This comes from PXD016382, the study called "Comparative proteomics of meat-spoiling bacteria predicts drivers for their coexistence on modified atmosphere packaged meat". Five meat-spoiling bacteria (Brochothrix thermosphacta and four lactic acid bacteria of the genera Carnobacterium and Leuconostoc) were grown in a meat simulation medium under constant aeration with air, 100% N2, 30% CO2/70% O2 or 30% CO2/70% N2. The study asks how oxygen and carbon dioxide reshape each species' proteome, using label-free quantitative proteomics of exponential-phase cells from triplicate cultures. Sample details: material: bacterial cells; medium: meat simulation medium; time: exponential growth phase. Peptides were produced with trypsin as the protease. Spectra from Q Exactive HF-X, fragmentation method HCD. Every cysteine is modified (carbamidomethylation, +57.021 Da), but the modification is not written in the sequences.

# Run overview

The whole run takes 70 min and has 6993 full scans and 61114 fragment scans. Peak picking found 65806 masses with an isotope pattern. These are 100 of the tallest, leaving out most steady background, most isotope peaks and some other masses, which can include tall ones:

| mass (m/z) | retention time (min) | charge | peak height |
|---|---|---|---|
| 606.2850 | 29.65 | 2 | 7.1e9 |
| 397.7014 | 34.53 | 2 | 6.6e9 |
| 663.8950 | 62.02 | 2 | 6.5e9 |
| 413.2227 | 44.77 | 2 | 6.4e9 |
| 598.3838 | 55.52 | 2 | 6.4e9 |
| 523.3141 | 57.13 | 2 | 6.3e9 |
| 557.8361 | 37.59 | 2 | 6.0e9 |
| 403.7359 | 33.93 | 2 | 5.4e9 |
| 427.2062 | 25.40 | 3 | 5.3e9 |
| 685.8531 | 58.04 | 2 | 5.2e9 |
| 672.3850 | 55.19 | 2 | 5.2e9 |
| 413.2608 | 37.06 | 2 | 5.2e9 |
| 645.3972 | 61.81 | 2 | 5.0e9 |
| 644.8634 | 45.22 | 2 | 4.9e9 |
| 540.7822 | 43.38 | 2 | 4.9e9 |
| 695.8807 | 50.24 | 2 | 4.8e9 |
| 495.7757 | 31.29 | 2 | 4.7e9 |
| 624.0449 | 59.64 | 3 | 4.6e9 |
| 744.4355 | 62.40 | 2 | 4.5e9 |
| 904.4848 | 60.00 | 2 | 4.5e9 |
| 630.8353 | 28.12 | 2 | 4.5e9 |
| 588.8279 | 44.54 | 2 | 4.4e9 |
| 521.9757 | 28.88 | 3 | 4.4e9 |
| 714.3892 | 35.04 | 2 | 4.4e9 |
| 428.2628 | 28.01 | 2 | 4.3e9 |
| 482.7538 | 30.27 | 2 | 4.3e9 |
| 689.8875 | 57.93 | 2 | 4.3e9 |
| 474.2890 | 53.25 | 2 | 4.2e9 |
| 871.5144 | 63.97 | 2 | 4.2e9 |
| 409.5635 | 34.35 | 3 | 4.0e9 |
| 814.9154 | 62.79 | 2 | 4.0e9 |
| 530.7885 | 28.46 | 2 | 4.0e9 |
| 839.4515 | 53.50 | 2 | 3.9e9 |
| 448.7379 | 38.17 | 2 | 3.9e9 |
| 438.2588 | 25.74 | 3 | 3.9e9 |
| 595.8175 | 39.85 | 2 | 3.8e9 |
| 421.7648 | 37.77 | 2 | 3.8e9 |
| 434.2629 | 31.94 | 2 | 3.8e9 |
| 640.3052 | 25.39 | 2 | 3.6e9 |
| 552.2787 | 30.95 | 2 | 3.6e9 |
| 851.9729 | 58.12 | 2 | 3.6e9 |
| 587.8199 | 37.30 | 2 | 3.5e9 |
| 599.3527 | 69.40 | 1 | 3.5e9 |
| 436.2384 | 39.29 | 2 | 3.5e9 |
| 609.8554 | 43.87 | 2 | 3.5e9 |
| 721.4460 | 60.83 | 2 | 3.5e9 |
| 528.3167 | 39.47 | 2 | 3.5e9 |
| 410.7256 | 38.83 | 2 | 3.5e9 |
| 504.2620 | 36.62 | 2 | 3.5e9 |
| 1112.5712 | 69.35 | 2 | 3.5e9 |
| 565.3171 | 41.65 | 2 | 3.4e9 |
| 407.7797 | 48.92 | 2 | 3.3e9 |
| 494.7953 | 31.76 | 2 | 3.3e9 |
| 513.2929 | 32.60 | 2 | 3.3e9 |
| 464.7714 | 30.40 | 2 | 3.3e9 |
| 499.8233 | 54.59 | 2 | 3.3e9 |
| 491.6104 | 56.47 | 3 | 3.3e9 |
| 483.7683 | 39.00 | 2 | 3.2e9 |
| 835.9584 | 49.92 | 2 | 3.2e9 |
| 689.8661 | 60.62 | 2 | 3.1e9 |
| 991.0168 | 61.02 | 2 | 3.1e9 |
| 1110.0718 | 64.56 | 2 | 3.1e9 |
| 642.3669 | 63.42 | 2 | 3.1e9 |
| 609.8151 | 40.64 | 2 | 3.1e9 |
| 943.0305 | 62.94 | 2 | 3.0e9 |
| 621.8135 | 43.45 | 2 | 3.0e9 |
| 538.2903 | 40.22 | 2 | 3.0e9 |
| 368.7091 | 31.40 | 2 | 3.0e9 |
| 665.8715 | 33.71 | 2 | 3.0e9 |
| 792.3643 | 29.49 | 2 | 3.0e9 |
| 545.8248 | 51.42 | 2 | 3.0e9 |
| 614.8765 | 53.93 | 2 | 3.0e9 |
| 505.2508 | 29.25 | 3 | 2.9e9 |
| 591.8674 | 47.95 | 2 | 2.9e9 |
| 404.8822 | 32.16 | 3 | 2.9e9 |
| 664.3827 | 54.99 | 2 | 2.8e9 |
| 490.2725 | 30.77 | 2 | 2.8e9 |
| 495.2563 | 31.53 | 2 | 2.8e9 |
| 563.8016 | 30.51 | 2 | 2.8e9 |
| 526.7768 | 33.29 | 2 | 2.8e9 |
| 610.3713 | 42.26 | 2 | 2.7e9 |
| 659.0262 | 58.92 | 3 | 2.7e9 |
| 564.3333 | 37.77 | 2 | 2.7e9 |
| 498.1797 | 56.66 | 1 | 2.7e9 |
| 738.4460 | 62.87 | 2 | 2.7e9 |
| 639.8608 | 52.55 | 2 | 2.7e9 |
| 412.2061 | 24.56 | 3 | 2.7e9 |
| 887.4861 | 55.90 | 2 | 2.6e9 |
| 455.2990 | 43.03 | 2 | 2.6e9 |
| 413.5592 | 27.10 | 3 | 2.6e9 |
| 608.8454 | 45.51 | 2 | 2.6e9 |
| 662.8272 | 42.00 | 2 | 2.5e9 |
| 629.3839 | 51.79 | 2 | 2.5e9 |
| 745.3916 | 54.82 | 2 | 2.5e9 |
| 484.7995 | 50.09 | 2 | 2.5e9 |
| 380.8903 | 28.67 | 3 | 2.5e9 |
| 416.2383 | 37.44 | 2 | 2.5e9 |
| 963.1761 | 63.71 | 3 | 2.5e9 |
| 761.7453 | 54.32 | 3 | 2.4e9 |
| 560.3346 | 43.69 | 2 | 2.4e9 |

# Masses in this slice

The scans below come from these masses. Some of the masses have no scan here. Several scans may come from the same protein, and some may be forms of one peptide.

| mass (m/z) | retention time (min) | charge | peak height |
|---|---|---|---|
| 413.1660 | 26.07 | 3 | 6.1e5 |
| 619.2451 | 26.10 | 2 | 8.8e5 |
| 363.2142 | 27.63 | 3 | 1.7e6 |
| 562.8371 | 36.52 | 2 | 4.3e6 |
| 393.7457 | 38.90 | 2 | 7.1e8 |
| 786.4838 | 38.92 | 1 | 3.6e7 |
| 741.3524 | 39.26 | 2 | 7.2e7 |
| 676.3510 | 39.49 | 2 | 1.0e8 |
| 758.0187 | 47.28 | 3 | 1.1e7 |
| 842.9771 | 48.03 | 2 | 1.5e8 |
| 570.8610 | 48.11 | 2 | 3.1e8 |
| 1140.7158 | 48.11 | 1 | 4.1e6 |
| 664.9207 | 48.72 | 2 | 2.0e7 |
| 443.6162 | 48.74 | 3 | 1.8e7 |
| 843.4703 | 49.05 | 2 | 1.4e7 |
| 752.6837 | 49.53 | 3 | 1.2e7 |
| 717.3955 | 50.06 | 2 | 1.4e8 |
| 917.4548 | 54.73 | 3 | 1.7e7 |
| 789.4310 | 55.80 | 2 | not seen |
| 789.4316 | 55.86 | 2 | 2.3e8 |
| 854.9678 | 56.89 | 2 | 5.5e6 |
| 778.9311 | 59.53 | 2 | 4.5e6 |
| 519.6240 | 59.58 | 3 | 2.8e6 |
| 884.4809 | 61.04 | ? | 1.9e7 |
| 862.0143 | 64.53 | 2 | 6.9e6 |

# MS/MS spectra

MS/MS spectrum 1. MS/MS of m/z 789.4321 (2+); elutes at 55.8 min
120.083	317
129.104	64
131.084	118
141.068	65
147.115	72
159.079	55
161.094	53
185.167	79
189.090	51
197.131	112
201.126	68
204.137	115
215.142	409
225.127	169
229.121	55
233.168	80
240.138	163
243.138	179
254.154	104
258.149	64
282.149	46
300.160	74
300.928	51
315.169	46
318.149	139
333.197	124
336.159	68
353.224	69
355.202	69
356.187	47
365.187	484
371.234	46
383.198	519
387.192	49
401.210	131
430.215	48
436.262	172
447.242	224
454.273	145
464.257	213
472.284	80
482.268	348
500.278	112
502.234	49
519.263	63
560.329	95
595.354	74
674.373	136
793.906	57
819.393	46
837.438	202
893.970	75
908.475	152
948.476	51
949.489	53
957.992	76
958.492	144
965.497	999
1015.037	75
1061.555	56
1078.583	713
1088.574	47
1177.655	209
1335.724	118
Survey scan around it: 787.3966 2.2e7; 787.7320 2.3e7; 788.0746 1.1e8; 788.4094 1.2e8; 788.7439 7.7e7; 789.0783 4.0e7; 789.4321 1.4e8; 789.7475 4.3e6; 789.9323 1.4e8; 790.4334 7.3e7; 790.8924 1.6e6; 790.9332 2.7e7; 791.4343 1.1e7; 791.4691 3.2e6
Annotation: 147.115 -> y1 +K, 333.197 -> y2 +W, 447.242 -> y3 +N, 560.329 -> y4 +L, 674.373 -> y5 +N, 837.438 -> y6 +Y, 908.475 -> y7 +A, 965.497 -> y8 +G, 1078.583 -> y9 +I, 1177.655 -> y10 +V, 1335.724 -> y12 +GT, 243.138 -> b2 +EL, 300.160 -> b3 +G, 401.210 -> b4 +T, 500.278 -> b5 +V, 129.104 -> y1-H2O, 430.215 -> y3-NH3, 948.476 -> y8-NH3, 1061.555 -> y9-NH3, 225.127 -> b2-H2O, 282.149 -> b3-H2O, 383.198 -> b4-H2O, 482.268 -> b5-H2O, 595.354 -> b6-H2O, 215.142 -> a2, 472.284 -> a5, 131.084 -> internal GT-CO, 141.068 -> internal GT-H2O, 159.079 -> internal GT, 201.126 -> internal TV, 240.138 -> internal GTV-H2O, 258.149 -> internal GTV, 371.234 -> internal LGTV
Interpretation: ELGTVIGAYNLNWK (99%)
From: Glucokinase (CKN69_12255, A0A2R8A1F2)

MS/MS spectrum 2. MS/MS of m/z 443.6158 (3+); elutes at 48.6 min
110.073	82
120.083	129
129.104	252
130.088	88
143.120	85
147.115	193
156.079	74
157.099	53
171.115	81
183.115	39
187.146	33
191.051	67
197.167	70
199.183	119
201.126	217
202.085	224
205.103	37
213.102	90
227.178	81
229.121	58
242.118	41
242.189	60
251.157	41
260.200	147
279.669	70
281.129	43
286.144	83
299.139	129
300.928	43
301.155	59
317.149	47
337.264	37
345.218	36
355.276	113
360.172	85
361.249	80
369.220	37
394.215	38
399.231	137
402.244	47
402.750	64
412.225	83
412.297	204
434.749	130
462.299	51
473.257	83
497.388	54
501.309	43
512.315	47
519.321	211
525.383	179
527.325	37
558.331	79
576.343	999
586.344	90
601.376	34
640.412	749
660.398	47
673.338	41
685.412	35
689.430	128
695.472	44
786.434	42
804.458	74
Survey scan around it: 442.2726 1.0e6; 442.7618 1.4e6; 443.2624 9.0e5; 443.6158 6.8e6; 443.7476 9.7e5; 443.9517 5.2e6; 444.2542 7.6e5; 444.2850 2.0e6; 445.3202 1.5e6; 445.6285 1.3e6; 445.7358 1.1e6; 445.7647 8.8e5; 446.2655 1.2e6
Annotation: 147.115 -> y1 +K, 260.200 -> y2 +I, 361.249 -> y3 +T, 462.299 -> y4 +T, 519.321 -> y5 +G, 576.343 -> y6 +G, 689.430 -> y7 +L, 345.218 -> y7^2+, 804.458 -> y8 +D, 242.189 -> b2 +KL, 355.276 -> b3 +I, 412.297 -> b4 +G, 525.383 -> b5 +I, 640.412 -> b6 +D, 129.104 -> y1-H2O, 130.088 -> y1-NH3, 501.309 -> y5-H2O, 251.157 -> y5-H2O^2+, 558.331 -> y6-H2O, 279.669 -> y6-H2O^2+, 394.215 -> y8-NH3^2+, 337.264 -> b3-H2O, 497.388 -> a5, 143.120 -> internal IG-CO, 171.115 -> internal IG, 199.183 -> internal LI-CO, 201.126 -> internal ID-CO, 227.178 -> internal LI, 229.121 -> internal ID, 286.144 -> internal GID, 317.149 -> internal GGTT, 399.231 -> internal IGID
Interpretation: KLIGIDLGGTTIK (99%)
From: Glucokinase (CKN69_12255, A0A2R8A1F2)

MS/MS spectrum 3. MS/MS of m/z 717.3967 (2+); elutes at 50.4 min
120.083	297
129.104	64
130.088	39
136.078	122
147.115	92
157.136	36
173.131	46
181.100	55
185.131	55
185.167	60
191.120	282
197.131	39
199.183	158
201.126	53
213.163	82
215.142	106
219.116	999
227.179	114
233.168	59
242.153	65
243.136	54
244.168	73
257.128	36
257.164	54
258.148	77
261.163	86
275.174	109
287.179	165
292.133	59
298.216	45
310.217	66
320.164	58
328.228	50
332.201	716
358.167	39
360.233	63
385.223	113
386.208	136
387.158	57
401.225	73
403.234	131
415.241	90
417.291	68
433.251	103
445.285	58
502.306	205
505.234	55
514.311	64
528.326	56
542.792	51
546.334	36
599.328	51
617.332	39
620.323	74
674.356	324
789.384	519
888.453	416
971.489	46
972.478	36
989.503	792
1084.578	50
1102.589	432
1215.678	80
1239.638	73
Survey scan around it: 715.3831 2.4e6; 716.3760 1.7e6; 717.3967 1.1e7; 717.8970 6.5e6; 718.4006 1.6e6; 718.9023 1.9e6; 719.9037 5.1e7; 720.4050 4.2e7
Annotation: 147.115 -> y1 +K, 275.174 -> y2 +Q, 403.234 -> y3 +Q, 502.306 -> y4 +V, 617.332 -> y5 +D, 674.356 -> y6 +G, 789.384 -> y7 +D, 888.453 -> y8 +V, 989.503 -> y9 +T, 1102.589 -> y10 +L, 1215.678 -> y11 +I, 219.116 -> b2 +FA, 332.201 -> b3 +I, 445.285 -> b4 +L, 546.334 -> b5 +T, 129.104 -> y1-H2O, 130.088 -> y1-NH3, 257.164 -> y2-H2O, 258.148 -> y2-NH3, 385.223 -> y3-H2O, 386.208 -> y3-NH3, 599.328 -> y5-H2O, 971.489 -> y9-H2O, 972.478 -> y9-NH3, 1084.578 -> y10-H2O, 542.792 -> y10-H2O^2+, 528.326 -> b5-H2O, 191.120 -> a2, 417.291 -> a4, 157.136 -> internal AI-CO, 173.131 -> internal TV-CO, 185.131 -> internal AI, 197.131 -> internal LT-H2O, 199.183 -> internal IL-CO, 201.126 -> internal TV, 215.142 -> internal LT, 227.179 -> internal IL, 257.128 -> internal QQ, 298.216 -> internal AIL, 310.217 -> internal ILT-H2O, 328.228 -> internal ILT, 387.158 -> internal VDGD, 120.083 -> F immonium
Interpretation: FAILTVDGDVQQK (99%)
From: Glucokinase (CKN69_12255, A0A2R8A1F2)

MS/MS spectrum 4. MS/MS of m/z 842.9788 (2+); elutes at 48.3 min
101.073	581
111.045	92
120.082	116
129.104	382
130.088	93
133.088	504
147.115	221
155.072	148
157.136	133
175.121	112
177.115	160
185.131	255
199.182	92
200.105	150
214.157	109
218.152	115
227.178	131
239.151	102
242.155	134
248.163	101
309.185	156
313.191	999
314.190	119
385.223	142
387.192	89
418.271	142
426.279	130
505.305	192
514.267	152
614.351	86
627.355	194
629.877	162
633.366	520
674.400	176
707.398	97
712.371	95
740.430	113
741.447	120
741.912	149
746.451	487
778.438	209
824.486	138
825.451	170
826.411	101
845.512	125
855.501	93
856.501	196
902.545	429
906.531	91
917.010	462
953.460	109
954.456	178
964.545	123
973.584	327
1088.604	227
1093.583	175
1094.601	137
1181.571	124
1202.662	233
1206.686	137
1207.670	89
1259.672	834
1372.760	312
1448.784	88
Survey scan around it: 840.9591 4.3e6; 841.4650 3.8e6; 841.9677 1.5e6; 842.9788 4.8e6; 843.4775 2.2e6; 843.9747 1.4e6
Annotation: 147.115 -> y1 +K, 218.152 -> y2 +A, 418.271 -> y4 +SL, 505.305 -> y5 +S, 633.366 -> y7 +GA, 746.451 -> y8 +I, 845.512 -> y9 +V, 902.545 -> y10 +G, 973.584 -> y11 +A, 1088.604 -> y12 +D, 1202.662 -> y13 +N, 1259.672 -> y14 +G, 1372.760 -> y15 +L, 185.131 -> b2 +LA, 313.191 -> b3 +Q, 426.279 -> b4 +L, 712.371 -> b7 +GND, 129.104 -> y1-H2O, 130.088 -> y1-NH3, 741.912 -> y16-H2O^2+, 157.136 -> a2, 200.105 -> internal AQ, 214.157 -> internal QL-CO, 242.155 -> internal QL, 101.073 -> Q immonium
Interpretation: LAQLGNDAGVIGASSLAK (99%)
From: Glucokinase (CKN69_12255, A0A2R8A1F2)

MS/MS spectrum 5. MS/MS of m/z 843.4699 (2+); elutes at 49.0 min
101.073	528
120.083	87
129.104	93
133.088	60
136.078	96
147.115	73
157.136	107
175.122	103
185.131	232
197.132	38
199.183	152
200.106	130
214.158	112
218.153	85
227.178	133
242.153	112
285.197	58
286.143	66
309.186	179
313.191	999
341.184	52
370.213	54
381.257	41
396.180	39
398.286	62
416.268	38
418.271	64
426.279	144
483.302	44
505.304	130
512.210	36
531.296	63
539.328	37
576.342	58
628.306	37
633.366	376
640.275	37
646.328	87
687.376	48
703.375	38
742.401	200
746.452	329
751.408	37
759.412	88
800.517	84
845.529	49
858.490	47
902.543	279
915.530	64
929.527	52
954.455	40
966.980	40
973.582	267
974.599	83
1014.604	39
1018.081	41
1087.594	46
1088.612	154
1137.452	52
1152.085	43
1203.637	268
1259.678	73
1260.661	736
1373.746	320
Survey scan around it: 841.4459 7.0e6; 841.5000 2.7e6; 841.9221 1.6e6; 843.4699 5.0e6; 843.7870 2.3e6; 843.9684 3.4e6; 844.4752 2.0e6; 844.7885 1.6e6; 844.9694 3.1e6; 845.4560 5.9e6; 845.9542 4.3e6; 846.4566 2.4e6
Compared with scan 4, the neutral mass is about 0.98 Da heavier. Recurring here: that scan's y4, y5, y7, y8, y9, y10, y11 and y12. Moved by the same mass: that scan's y13 to 1203.637, y14 to 1260.661, y15 to 1373.746.
Annotation: 147.115 -> y1 +K, 218.153 -> y2 +A, 418.271 -> y4 +SL, 505.304 -> y5 +S, 576.342 -> y6 +A, 633.366 -> y7 +G, 746.452 -> y8 +I, 845.529 -> y9 +V, 902.543 -> y10 +G, 973.582 -> y11 +A, 1088.612 -> y12 +D, 1203.637 -> y13 +N[+0.9840], 1260.661 -> y14 +G, 1373.746 -> y15 +L, 687.376 -> y15^2+, 751.408 -> y16^2+ +Q, 185.131 -> b2 +LA, 313.191 -> b3 +Q, 426.279 -> b4 +L, 483.302 -> b5 +G, 129.104 -> y1-H2O, 742.401 -> y16-H2O^2+, 157.136 -> a2, 285.197 -> a3, 200.106 -> internal AQ, 214.158 -> internal QL-CO, 242.153 -> internal QL, 286.143 -> internal LGN[+0.9840], 370.213 -> internal AQLG, 101.073 -> Q immonium
Interpretation: LAQLGN[+0.9840]DAGVIGASSLAK (99%)
From: Glucokinase (CKN69_12255, A0A2R8A1F2)

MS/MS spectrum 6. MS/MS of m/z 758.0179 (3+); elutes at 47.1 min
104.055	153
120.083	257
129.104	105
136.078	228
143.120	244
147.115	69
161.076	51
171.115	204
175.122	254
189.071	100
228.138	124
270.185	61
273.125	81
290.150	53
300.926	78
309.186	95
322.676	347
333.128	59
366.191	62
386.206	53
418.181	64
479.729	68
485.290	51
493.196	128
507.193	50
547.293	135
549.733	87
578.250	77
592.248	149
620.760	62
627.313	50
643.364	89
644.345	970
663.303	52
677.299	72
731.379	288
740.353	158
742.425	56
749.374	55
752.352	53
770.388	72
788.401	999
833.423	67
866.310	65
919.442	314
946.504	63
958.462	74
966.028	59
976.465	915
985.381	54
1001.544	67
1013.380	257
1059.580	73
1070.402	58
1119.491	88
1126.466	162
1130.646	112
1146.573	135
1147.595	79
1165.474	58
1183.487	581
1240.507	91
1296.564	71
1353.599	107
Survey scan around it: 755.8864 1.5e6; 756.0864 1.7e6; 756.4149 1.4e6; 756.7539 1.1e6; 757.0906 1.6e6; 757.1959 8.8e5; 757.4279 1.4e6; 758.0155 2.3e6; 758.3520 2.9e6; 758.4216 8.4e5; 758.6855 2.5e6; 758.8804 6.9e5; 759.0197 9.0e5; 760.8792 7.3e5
Annotation: 175.122 -> y1 +R, 290.150 -> y2 +D, 547.293 -> y5 +GTV, 644.345 -> y6 +P, 322.676 -> y6^2+, 731.379 -> y7 +S, 366.191 -> y7^2+, 788.401 -> y8 +G, 919.442 -> y9 +M, 976.465 -> y10 +G, 1146.573 -> y12 +GI, 866.310 -> b7, 1013.380 -> b8 +F, 507.193 -> b8^2+, 1126.466 -> b9 +I, 1183.487 -> b10 +G, 592.248 -> b10^2+, 1296.564 -> b11 +I, 1353.599 -> b12 +G, 677.299 -> b12^2+, 273.125 -> y2-NH3, 627.313 -> y6-NH3, 770.388 -> y8-H2O, 958.462 -> y10-H2O, 479.729 -> y10-H2O^2+, 1119.491 -> b10-CH4SO, 1165.474 -> b10-H2O, 985.381 -> a8, 143.120 -> internal IG-CO, 161.076 -> internal GM-CO, 171.115 -> internal IG, 189.071 -> internal GM, 228.138 -> internal GIG, 333.128 -> internal GMGS, 104.055 -> M immonium, 120.083 -> F immonium, 136.078 -> Y immonium
Interpretation: YEM[+15.9949]SHSDFIGIGMGSPGTVDR (99%)
From: Glucokinase (CKN69_12255, A0A2R8A1F2)

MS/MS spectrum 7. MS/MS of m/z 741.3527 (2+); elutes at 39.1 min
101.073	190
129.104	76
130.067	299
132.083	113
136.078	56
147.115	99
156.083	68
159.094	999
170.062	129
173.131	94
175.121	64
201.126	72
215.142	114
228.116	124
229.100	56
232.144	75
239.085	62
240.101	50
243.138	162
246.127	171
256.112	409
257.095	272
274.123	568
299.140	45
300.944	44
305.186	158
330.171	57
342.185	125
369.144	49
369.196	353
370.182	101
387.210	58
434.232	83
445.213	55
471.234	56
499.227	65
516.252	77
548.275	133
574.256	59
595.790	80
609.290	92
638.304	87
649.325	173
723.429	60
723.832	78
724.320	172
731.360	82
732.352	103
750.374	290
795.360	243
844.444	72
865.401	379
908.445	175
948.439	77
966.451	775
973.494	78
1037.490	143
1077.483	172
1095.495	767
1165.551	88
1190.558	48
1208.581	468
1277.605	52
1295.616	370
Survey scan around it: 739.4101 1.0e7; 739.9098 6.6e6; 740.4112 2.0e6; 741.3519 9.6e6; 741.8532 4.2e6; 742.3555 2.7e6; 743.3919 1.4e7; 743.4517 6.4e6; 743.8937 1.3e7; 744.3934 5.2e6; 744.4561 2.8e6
Annotation: 147.115 -> y1 +K, 305.186 -> y3 +GT, 434.232 -> y4 +E, 548.275 -> y5 +N, 649.325 -> y6 +T, 750.374 -> y7 +T, 865.401 -> y8 +D, 966.451 -> y9 +T, 1095.495 -> y10 +E, 1208.581 -> y11 +I, 1295.616 -> y12 +S, 274.123 -> b2 +WS, 387.210 -> b3 +I, 516.252 -> b4 +E, 129.104 -> y1-H2O, 948.439 -> y9-H2O, 1077.483 -> y10-H2O, 595.790 -> y11-H2O^2+, 1277.605 -> y12-H2O, 256.112 -> b2-H2O, 369.196 -> b3-H2O, 246.127 -> a2, 732.352 -> prec-H2O^2+, 173.131 -> internal SI-CO, 201.126 -> internal SI, 215.142 -> internal IE-CO, 243.138 -> internal IE, 330.171 -> internal SIE, 159.094 -> W immonium
Interpretation: WSIETDTTNEGTK (99%)
From: Glucokinase (CKN69_12255, A0A2R8A1F2)

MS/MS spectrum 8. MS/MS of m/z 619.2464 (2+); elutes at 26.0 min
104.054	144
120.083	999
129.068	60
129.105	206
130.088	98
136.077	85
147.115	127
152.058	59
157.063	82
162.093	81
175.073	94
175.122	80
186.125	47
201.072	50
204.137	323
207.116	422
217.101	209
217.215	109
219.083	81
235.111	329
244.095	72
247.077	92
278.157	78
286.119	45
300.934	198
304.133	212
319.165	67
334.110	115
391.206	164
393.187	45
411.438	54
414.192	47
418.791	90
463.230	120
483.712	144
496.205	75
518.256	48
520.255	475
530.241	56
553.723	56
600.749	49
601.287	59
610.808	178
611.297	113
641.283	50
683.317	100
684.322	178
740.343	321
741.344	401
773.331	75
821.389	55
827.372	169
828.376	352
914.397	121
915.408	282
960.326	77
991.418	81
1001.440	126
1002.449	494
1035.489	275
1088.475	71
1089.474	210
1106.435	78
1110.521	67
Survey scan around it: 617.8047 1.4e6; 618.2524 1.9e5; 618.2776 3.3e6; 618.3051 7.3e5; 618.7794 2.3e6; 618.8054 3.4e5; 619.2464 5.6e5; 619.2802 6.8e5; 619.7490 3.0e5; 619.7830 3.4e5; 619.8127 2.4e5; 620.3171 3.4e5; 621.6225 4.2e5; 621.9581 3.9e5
Annotation: 147.115 -> y1 +K, 278.157 -> y2 +M, 393.187 -> y3 +D, 530.241 -> y4 +H, 773.331 -> y6 +DQ, 991.418 -> y8 +SM, 496.205 -> y8^2+, 1106.435 -> y9 +D, 553.723 -> y9^2+, 247.077 -> b2 +MD, 334.110 -> b3 +S, 960.326 -> b8, 129.105 -> y1-H2O, 130.088 -> y1-NH3, 641.283 -> y5-NH3, 219.083 -> a2, 104.054 -> M immonium
Interpretation: MDSMDQHDMK (90%)
From: P-type Cu(+) transporter (CKN69_10975, A0A7Z8CYA0)
Looks chimeric with: FSSSSGYGGGSSR, charge 2, m/z 618.28; its peaks: 175.122 -> y1, 235.111 -> b2, 463.230 -> y5, 520.255 -> y6, 683.317 -> y7, 740.343 -> y8, 827.372 -> y9, 1001.440 -> y11, 1088.475 -> y12

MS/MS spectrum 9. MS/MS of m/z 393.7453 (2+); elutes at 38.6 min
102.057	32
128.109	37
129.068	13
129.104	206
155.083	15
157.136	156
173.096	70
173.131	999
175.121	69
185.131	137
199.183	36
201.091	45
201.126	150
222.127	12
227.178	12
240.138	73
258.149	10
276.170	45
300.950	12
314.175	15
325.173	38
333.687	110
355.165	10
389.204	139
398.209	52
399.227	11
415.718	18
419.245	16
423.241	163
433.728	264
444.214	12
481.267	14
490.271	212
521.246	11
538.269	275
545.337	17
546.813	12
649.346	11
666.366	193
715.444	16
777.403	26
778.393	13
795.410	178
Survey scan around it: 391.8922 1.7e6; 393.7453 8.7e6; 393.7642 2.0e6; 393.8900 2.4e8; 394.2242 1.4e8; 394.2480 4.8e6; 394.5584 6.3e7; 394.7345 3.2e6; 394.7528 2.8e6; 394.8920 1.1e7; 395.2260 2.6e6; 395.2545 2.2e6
Annotation: 715.444 -> y7, 129.068 -> b2 +AG
Interpretation: AGDVLAIK (90%)
From: Glucokinase (CKN69_12255, A0A2R8A1F2)

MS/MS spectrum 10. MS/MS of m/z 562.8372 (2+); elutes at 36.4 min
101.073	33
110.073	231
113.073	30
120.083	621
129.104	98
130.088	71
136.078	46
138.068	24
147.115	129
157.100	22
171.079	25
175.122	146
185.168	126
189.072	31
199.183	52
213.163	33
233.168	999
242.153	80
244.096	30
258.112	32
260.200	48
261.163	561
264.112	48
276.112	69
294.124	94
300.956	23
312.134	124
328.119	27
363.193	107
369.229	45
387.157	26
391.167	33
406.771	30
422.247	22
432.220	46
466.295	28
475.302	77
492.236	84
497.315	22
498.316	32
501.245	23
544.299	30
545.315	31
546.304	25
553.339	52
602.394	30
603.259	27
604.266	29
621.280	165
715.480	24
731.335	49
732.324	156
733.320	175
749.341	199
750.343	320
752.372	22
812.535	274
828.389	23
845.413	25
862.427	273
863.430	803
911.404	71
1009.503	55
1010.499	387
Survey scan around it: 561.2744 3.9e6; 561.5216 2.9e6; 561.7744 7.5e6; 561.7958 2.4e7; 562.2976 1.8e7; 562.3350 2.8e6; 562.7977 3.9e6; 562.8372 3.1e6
Annotation: 147.115 -> y1 +K, 260.200 -> y2 +L, 602.394 -> y6, 715.480 -> y7 +L, 812.535 -> y8 +P, 406.771 -> y8^2+, 475.302 -> y9^2+ +H, 312.134 -> b3 +SSH, 129.104 -> y1-H2O, 130.088 -> y1-NH3, 466.295 -> y9-H2O^2+, 294.124 -> b3-H2O, 110.073 -> H immonium
Interpretation: SSHPLATGILK picked at isotope +1 (99%)
From: P-type Cu(+) transporter (CKN69_10975, A0A7Z8CYA0)

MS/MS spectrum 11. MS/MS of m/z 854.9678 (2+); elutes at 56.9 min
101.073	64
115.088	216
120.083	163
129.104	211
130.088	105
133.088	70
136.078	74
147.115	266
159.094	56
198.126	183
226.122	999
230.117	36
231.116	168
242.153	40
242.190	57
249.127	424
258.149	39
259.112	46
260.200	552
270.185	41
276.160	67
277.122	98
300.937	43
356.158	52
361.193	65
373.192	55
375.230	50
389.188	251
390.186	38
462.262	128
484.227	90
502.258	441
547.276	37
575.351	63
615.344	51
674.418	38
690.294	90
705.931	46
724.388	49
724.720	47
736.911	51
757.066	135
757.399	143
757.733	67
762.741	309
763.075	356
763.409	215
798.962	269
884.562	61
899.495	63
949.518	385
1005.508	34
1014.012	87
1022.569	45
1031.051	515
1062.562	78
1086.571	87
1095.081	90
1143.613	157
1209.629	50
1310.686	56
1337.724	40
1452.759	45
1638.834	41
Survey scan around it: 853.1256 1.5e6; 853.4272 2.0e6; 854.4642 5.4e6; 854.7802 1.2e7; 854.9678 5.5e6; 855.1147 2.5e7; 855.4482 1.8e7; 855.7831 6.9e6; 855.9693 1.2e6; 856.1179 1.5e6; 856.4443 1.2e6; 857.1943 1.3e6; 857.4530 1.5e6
Annotation: 147.115 -> y1 +K, 276.160 -> y2 +E, 502.258 -> y4 +PE, 615.344 -> y5 +L, 899.495 -> y8 +GNL, 1062.562 -> y9 +Y, 1209.629 -> y10 +F, 1310.686 -> y11 +T, 270.185 -> b3 +VGI, 130.088 -> y1-NH3, 258.149 -> y2-H2O, 129.104 -> a2, 242.190 -> a3, 101.073 -> Q immonium, 120.083 -> F immonium, 136.078 -> Y immonium
Interpretation: VGIQTFYGNLLPEEK picked at isotope +1 (99%)
From: P-type Cu(+) transporter (CKN69_10975, A0A7Z8CYA0)

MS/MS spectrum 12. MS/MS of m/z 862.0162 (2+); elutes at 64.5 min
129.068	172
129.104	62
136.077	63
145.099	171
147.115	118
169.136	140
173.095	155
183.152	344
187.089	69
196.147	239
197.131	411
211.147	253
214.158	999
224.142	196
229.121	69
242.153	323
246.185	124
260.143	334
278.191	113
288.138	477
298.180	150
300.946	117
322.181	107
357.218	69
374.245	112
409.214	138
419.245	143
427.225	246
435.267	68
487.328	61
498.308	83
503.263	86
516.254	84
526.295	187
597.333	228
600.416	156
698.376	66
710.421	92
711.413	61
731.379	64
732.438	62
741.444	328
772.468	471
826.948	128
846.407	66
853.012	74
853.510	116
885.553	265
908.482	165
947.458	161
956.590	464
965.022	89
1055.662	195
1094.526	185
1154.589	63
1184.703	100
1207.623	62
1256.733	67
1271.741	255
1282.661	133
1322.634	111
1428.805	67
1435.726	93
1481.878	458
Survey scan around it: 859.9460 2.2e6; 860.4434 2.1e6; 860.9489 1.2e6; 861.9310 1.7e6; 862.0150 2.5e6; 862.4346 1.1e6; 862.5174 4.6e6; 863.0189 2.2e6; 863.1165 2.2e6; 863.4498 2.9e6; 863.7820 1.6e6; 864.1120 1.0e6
Annotation: 147.115 -> y1 +K, 246.185 -> y2 +V, 374.245 -> y3 +Q, 487.328 -> y4 +L, 600.416 -> y5 +L, 772.468 -> y7 +GD, 885.553 -> y8 +I, 956.590 -> y9 +A, 1055.662 -> y10 +V, 1184.703 -> y11 +E, 1271.741 -> y12 +S, 1481.878 -> y14 +PL, 741.444 -> y14^2+, 242.153 -> b2 +QI, 129.104 -> y1-H2O, 357.218 -> y3-NH3, 732.438 -> y14-H2O^2+, 224.142 -> b2-H2O, 322.181 -> b3-NH3, 435.267 -> b4-NH3, 214.158 -> a2, 853.012 -> prec-H2O^2+, 853.510 -> prec-NH3^2+, 183.152 -> internal IP-CO, 211.147 -> internal IP, 229.121 -> internal EV, 298.180 -> internal PLS, 427.225 -> internal PLSE, 526.295 -> internal PLSEV, 597.333 -> internal PLSEVA
Interpretation: QIPLSEVAIGDLLQVK (99%)
From: P-type Cu(+) transporter (CKN69_10975, A0A7Z8CYA0)
Looks chimeric with: TWLDLFTDEVNQNK, charge 2, m/z 861.93; its peaks: 288.138 -> b2, 503.263 -> y4, 516.254 -> b4, 731.379 -> y6, 846.407 -> y7, 947.458 -> y8, 1094.526 -> y9, 1322.634 -> y11, 1435.726 -> y12

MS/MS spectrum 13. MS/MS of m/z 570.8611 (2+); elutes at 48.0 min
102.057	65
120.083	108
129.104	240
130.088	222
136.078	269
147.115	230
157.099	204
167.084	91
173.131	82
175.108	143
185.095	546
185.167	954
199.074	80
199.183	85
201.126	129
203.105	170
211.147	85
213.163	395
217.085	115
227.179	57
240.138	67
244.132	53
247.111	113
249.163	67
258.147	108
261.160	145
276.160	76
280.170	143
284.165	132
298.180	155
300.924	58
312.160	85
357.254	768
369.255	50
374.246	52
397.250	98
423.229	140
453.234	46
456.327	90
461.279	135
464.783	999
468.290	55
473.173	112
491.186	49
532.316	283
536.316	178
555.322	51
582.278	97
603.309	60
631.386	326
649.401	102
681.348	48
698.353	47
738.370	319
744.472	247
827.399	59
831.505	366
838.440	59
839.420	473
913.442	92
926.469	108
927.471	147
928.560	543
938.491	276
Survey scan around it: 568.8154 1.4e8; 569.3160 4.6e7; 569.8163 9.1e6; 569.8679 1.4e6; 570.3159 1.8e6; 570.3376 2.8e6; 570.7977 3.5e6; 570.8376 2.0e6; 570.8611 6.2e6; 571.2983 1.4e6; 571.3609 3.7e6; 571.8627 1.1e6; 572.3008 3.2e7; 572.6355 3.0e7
Annotation: 147.115 -> y1 +K, 261.160 -> y2 +N, 374.246 -> y3 +I, 461.279 -> y4 +S, 532.316 -> y5 +A, 631.386 -> y6 +V, 744.472 -> y7 +I, 831.505 -> y8 +S, 928.560 -> y9 +P, 464.783 -> y9^2+, 213.163 -> b2 +IV, 397.250 -> b4 +PS, 129.104 -> y1-H2O, 130.088 -> y1-NH3, 244.132 -> y2-NH3, 258.147 -> y5-NH3^2+, 185.167 -> a2, 369.255 -> a4, 157.099 -> internal PS-CO, 167.084 -> internal PS-H2O, 173.131 -> internal SI-CO, 185.095 -> internal PS, 201.126 -> internal SI, 280.170 -> internal PSI-H2O, 284.165 -> internal VPS, 298.180 -> internal PSI, 468.290 -> internal PSIVA, 555.322 -> internal PSIVAS
Interpretation: IVPSIVASINK (99%)
From: Glucokinase (CKN69_12255, A0A2R8A1F2)

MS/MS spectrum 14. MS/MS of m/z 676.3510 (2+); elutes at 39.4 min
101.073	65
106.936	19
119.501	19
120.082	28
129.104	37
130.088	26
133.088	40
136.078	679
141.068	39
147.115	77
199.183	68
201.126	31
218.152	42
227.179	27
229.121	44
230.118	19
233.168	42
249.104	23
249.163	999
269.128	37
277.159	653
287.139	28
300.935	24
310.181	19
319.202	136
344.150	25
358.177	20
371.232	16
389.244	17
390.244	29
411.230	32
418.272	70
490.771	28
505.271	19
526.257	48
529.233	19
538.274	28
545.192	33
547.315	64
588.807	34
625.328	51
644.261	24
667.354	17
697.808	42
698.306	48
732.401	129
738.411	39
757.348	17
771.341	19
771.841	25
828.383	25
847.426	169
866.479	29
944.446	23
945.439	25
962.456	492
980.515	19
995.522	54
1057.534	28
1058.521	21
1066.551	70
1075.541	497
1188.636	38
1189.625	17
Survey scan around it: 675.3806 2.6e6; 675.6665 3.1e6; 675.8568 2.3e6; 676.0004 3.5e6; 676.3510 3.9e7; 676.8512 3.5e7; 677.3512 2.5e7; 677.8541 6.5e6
Annotation: 147.115 -> y1 +K, 218.152 -> y2 +A, 319.202 -> y3 +T, 418.272 -> y4 +V, 547.315 -> y5 +E, 732.401 -> y7 +GQ, 847.426 -> y8 +D, 962.456 -> y9 +D, 1075.541 -> y10 +I, 538.274 -> y10^2+, 1188.636 -> y11 +L, 277.159 -> b2 +YL, 390.244 -> b3 +I, 505.271 -> b4 +D, 129.104 -> y1-H2O, 130.088 -> y1-NH3, 201.126 -> y2-NH3, 944.446 -> y9-H2O, 1057.534 -> y10-H2O, 1058.521 -> y10-NH3, 249.163 -> a2, 199.183 -> internal LI-CO, 227.179 -> internal LI, 229.121 -> internal ID, 344.150 -> internal IDD, 101.073 -> Q immonium, 136.078 -> Y immonium
Interpretation: YLIDDGQEVTAK (99%)
From: Glucokinase (CKN69_12255, A0A2R8A1F2)
Looks chimeric with: GTQAEQIVDTYK, charge 2, m/z 676.85; its peaks: 287.139 -> b3, 310.181 -> y2, 358.177 -> b4, 411.230 -> y3, 526.257 -> y4, 625.328 -> y5, 738.411 -> y6, 866.479 -> y7, 995.522 -> y8, 1066.551 -> y9

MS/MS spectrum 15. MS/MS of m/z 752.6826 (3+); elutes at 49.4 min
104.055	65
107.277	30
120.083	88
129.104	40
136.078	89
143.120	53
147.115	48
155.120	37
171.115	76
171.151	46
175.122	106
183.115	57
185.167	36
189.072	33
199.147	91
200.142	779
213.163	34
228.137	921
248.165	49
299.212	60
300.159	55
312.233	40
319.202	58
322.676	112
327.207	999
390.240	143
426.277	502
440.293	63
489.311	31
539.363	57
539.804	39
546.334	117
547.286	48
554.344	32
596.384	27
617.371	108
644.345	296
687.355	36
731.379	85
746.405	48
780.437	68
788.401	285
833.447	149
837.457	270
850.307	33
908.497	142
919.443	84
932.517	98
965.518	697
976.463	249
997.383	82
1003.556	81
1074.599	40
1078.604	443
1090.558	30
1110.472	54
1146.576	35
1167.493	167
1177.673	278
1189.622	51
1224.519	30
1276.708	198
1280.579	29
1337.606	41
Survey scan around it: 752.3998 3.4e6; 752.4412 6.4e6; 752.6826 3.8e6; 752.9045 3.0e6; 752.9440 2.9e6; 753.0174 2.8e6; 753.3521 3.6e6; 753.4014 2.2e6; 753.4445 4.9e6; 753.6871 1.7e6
Against scan 6, this peptide measures about 16.01 Da lighter. Recurring here: scan 6's y5, y6, y6^2+, y7, y8, y9, y10 and y12. Moved by the same mass: scan 6's b8 to 997.383, b9 to 1110.472, b10 to 1167.493, b11 to 1280.579, b12 to 1337.606.
Annotation: 175.122 -> y1 +R, 547.286 -> y5, 644.345 -> y6 +P, 322.676 -> y6^2+, 731.379 -> y7 +S, 788.401 -> y8 +G, 919.443 -> y9 +M, 976.463 -> y10 +G, 1146.576 -> y12 +GI, 997.383 -> b8, 1110.472 -> b9 +I, 1167.493 -> b10 +G, 1280.579 -> b11 +I, 1337.606 -> b12 +G, 104.055 -> M immonium, 120.083 -> F immonium, 136.078 -> Y immonium
Interpretation: YEMSHSDFIGIGMGSPGTVDR (99%)
From: Glucokinase (CKN69_12255, A0A2R8A1F2)
Looks chimeric with: NIVVIGAGYAGVAATK, charge 2, m/z 752.44; its peaks: 147.115 -> y1, 228.137 -> b2, 248.165 -> y2, 319.202 -> y3, 327.207 -> b3, 390.240 -> y4, 426.277 -> b4, 489.311 -> y5, 539.363 -> b5, 546.334 -> y6, 596.384 -> b6, 617.371 -> y7, 780.437 -> y8, 837.457 -> y9, 908.497 -> y10, 965.518 -> y11, 1078.604 -> y12, 1177.673 -> y13

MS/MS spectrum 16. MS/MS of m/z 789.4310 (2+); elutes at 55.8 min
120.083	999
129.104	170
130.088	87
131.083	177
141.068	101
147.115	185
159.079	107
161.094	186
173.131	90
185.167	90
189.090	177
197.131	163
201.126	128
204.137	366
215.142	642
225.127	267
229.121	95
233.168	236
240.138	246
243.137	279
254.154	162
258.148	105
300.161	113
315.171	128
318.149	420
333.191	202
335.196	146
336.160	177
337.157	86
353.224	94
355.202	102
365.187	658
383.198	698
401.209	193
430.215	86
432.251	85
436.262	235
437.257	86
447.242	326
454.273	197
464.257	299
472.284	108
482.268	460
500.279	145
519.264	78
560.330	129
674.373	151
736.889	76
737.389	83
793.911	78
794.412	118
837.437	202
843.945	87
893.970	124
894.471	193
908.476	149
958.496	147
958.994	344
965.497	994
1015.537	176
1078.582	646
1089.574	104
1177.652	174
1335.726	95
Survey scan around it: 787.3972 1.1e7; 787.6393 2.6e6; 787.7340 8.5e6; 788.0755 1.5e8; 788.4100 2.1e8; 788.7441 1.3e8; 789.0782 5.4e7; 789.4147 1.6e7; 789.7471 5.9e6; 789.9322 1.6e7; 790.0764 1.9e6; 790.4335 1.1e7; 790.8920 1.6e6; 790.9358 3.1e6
Same precursor as scan 1 and at about the same time. The peaks in common include that scan's y4, y5, y6, y7, y8, y9, y10 and y12.
Annotation: 147.115 -> y1 +K, 447.242 -> y3 +NW, 560.330 -> y4 +L, 674.373 -> y5 +N, 837.437 -> y6 +Y, 908.476 -> y7 +A, 965.497 -> y8 +G, 1078.582 -> y9 +I, 1177.652 -> y10 +V, 1335.726 -> y12 +GT, 243.137 -> b2 +EL, 300.161 -> b3 +G, 401.209 -> b4 +T, 500.279 -> b5 +V, 129.104 -> y1-H2O, 130.088 -> y1-NH3, 430.215 -> y3-NH3, 225.127 -> b2-H2O, 383.198 -> b4-H2O, 482.268 -> b5-H2O, 215.142 -> a2, 472.284 -> a5, 131.083 -> internal GT-CO, 141.068 -> internal GT-H2O, 159.079 -> internal GT, 173.131 -> internal TV-CO, 201.126 -> internal TV, 240.138 -> internal GTV-H2O, 258.148 -> internal GTV
Interpretation: ELGTVIGAYNLNWK (99%)
From: Glucokinase (CKN69_12255, A0A2R8A1F2)

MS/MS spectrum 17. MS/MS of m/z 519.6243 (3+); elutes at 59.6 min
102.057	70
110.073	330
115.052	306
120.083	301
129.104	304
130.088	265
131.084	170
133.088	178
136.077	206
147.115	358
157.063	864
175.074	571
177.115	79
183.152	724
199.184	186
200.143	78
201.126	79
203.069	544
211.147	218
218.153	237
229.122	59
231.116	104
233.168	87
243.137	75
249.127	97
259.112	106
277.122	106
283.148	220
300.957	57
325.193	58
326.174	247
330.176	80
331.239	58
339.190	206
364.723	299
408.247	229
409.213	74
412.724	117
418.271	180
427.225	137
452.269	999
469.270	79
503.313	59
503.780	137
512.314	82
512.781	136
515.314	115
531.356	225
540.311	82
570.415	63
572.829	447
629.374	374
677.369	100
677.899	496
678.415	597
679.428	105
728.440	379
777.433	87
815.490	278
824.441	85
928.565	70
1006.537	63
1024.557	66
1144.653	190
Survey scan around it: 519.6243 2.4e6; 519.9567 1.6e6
Annotation: 147.115 -> y1 +K, 218.153 -> y2 +A, 331.239 -> y3 +L, 418.271 -> y4 +S, 531.356 -> y5 +L, 815.490 -> y7 +HF, 408.247 -> y7^2+, 928.565 -> y8 +L, 515.314 -> y9^2+ +T, 1144.653 -> y10 +D, 572.829 -> y10^2+, 629.374 -> y11^2+ +L, 677.899 -> y12^2+ +P, 452.269 -> y12^3+, 203.069 -> b2 +SD, 129.104 -> y1-H2O, 130.088 -> y1-NH3, 200.143 -> y2-H2O, 201.126 -> y2-NH3, 175.074 -> a2, 183.152 -> internal PL-CO, 211.147 -> internal PL, 229.122 -> internal LD, 326.174 -> internal DPL, 427.225 -> internal PLDT, 540.311 -> internal PLDTL, 677.369 -> internal PLDTLH, 110.073 -> H immonium, 120.083 -> F immonium
Interpretation: SDPLDTLHFLSLAK (99%)
From: P-type Cu(+) transporter (CKN69_10975, A0A7Z8CYA0)

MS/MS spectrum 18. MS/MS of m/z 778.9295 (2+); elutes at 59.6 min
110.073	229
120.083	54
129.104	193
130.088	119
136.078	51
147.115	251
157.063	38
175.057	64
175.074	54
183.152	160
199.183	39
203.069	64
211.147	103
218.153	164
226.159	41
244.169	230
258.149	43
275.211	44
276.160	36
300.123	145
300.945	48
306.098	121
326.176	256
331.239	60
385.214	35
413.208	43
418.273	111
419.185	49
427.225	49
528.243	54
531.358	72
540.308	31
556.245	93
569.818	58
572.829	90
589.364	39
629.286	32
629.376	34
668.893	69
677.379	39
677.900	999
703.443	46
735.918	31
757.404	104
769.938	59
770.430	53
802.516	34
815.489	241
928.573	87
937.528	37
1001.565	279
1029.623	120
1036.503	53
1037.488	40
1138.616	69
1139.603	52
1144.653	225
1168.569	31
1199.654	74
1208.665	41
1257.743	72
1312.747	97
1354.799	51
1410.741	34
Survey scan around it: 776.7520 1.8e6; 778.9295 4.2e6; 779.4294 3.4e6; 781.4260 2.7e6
The same neutral mass as scan 17, at another charge and at about the same time. Recurring here: that scan's y4, y5, y7, y8, y10, y10^2+, y11^2+ and y12^2+.
Annotation: 147.115 -> y1 +K, 218.153 -> y2 +A, 331.239 -> y3 +L, 418.273 -> y4 +S, 531.358 -> y5 +L, 815.489 -> y7 +HF, 928.573 -> y8 +L, 1029.623 -> y9 +T, 1144.653 -> y10 +D, 572.829 -> y10^2+, 1257.743 -> y11 +L, 629.376 -> y11^2+, 1354.799 -> y12 +P, 677.900 -> y12^2+, 203.069 -> b2 +SD, 300.123 -> b3 +P, 413.208 -> b4 +L, 528.243 -> b5 +D, 629.286 -> b6 +T, 1410.741 -> b13, 129.104 -> y1-H2O, 130.088 -> y1-NH3, 668.893 -> y12-H2O^2+, 175.074 -> a2, 385.214 -> a4, 183.152 -> internal PL-CO, 211.147 -> internal PL, 326.176 -> internal DPL, 427.225 -> internal PLDT, 540.308 -> internal PLDTL, 110.073 -> H immonium, 120.083 -> F immonium
Interpretation: SDPLDTLHFLSLAK (99%)
From: P-type Cu(+) transporter (CKN69_10975, A0A7Z8CYA0)

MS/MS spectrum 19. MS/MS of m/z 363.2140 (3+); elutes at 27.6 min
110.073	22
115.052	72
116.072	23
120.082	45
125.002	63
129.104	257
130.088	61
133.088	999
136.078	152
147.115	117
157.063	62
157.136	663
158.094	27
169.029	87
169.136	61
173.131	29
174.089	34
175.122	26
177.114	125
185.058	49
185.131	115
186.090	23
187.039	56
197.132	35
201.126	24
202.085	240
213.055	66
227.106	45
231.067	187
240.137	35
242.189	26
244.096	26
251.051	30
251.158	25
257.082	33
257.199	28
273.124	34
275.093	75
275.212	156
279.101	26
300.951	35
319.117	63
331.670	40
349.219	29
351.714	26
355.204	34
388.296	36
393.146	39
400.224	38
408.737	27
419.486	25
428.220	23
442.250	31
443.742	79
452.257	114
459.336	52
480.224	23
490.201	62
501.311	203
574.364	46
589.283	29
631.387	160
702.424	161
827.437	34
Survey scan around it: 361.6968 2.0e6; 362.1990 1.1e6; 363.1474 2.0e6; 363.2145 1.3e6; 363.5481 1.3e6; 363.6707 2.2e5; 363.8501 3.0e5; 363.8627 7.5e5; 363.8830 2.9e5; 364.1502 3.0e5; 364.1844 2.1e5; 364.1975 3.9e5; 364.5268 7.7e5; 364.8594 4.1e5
Annotation: 147.115 -> y1 +K, 275.212 -> y2 +K, 388.296 -> y3 +L, 459.336 -> y4 +A, 574.364 -> y5 +D, 631.387 -> y6 +G, 702.424 -> y7 +A, 351.714 -> y7^2+, 408.737 -> y8^2+ +N, 452.257 -> y9^2+ +S, 185.131 -> b2 +AI, 129.104 -> y1-H2O, 130.088 -> y1-NH3, 257.199 -> y2-H2O, 400.224 -> y8-NH3^2+, 443.742 -> y9-NH3^2+, 157.136 -> a2, 244.096 -> internal AGD, 273.124 -> internal SNA
Interpretation: AISNAGDALKK (99%)
From: P-type Cu(+) transporter (CKN69_10975, A0A7Z8CYA0)

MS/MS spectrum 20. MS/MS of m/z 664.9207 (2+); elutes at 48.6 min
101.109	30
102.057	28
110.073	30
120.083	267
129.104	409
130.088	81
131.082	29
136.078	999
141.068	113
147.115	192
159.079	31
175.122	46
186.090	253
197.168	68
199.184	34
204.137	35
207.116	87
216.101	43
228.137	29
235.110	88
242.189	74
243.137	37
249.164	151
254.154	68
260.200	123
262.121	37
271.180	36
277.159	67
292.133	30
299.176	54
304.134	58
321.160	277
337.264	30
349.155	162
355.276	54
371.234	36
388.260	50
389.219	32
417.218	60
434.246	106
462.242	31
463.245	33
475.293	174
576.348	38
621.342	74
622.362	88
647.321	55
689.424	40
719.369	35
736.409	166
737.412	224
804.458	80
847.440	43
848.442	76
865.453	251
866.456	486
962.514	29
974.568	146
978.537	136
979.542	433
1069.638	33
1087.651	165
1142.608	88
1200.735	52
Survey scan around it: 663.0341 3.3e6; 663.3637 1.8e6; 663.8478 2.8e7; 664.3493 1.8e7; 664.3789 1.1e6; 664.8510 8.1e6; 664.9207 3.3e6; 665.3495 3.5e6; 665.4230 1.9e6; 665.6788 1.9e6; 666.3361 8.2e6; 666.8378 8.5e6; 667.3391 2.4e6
The same neutral mass as scan 2, in a different charge state and at about the same time. Shared peaks include scan 2's b2, b3, y1, y2, y6, y7 and y8.
Annotation: 147.115 -> y1 +K, 260.200 -> y2 +I, 576.348 -> y6, 689.424 -> y7 +L, 804.458 -> y8 +D, 974.568 -> y10 +GI, 1087.651 -> y11 +I, 1200.735 -> y12 +L, 242.189 -> b2 +KL, 355.276 -> b3 +I, 1069.638 -> b11, 129.104 -> y1-H2O, 130.088 -> y1-NH3, 337.264 -> b3-H2O, 101.109 -> a1
Interpretation: KLIGIDLGGTTIK (90%)
From: Glucokinase (CKN69_12255, A0A2R8A1F2)
Looks chimeric with: GGAYLENFSQLK, charge 2, m/z 663.85; its peaks: 186.090 -> b3, 349.155 -> b4, 388.260 -> y3, 462.242 -> b5, 475.293 -> y4, 622.362 -> y5, 736.409 -> y6, 865.453 -> y7, 978.537 -> y8

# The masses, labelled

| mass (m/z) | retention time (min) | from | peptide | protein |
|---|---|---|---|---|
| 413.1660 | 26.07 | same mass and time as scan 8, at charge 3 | MDSMDQHDMK | P-type Cu(+) transporter (A0A7Z8CYA0) |
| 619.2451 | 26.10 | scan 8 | MDSMDQHDMK | P-type Cu(+) transporter (A0A7Z8CYA0) |
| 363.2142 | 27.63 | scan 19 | AISNAGDALKK | P-type Cu(+) transporter (A0A7Z8CYA0) |
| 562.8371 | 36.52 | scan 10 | SSHPLATGILK picked at isotope +1 | P-type Cu(+) transporter (A0A7Z8CYA0) |
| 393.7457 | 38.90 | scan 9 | AGDVLAIK | Glucokinase (A0A2R8A1F2) |
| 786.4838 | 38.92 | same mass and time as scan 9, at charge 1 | AGDVLAIK | Glucokinase (A0A2R8A1F2) |
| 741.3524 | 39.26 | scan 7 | WSIETDTTNEGTK | Glucokinase (A0A2R8A1F2) |
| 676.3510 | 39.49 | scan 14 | YLIDDGQEVTAK | Glucokinase (A0A2R8A1F2) |
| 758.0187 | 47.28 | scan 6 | YEM[+15.9949]SHSDFIGIGMGSPGTVDR | Glucokinase (A0A2R8A1F2) |
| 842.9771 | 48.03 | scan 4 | LAQLGNDAGVIGASSLAK | Glucokinase (A0A2R8A1F2) |
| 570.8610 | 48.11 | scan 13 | IVPSIVASINK | Glucokinase (A0A2R8A1F2) |
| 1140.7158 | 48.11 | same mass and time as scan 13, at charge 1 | IVPSIVASINK | Glucokinase (A0A2R8A1F2) |
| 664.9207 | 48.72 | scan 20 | KLIGIDLGGTTIK | Glucokinase (A0A2R8A1F2) |
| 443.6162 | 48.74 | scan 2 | KLIGIDLGGTTIK | Glucokinase (A0A2R8A1F2) |
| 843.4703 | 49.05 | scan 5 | LAQLGN[+0.9840]DAGVIGASSLAK | Glucokinase (A0A2R8A1F2) |
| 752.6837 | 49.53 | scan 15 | YEMSHSDFIGIGMGSPGTVDR | Glucokinase (A0A2R8A1F2) |
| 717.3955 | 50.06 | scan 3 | FAILTVDGDVQQK | Glucokinase (A0A2R8A1F2) |
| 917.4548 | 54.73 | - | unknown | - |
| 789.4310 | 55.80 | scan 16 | ELGTVIGAYNLNWK | Glucokinase (A0A2R8A1F2) |
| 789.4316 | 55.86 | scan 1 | ELGTVIGAYNLNWK | Glucokinase (A0A2R8A1F2) |
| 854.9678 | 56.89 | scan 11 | VGIQTFYGNLLPEEK picked at isotope +1 | P-type Cu(+) transporter (A0A7Z8CYA0) |
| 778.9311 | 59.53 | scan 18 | SDPLDTLHFLSLAK | P-type Cu(+) transporter (A0A7Z8CYA0) |
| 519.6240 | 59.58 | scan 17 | SDPLDTLHFLSLAK | P-type Cu(+) transporter (A0A7Z8CYA0) |
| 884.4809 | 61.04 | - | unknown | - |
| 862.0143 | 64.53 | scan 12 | QIPLSEVAIGDLLQVK | P-type Cu(+) transporter (A0A7Z8CYA0) |

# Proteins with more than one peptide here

- Scans 1, 2, 3, 4, 5, 6, 7, 9, 13, 14, 15, 16 and 20: 9 peptides of Glucokinase (CKN69_12255, A0A2R8A1F2). These scans cover residues 4-53, 58-92, 212-223, 231-238 and 300-317 of its 322 residues.
- Scans 8, 10, 11, 12, 17, 18 and 19: 6 peptides of P-type Cu(+) transporter (CKN69_10975, A0A7Z8CYA0). These scans cover residues 1-10, 152-162, 183-198, 407-417, 534-548 and 602-615 of its 676 residues.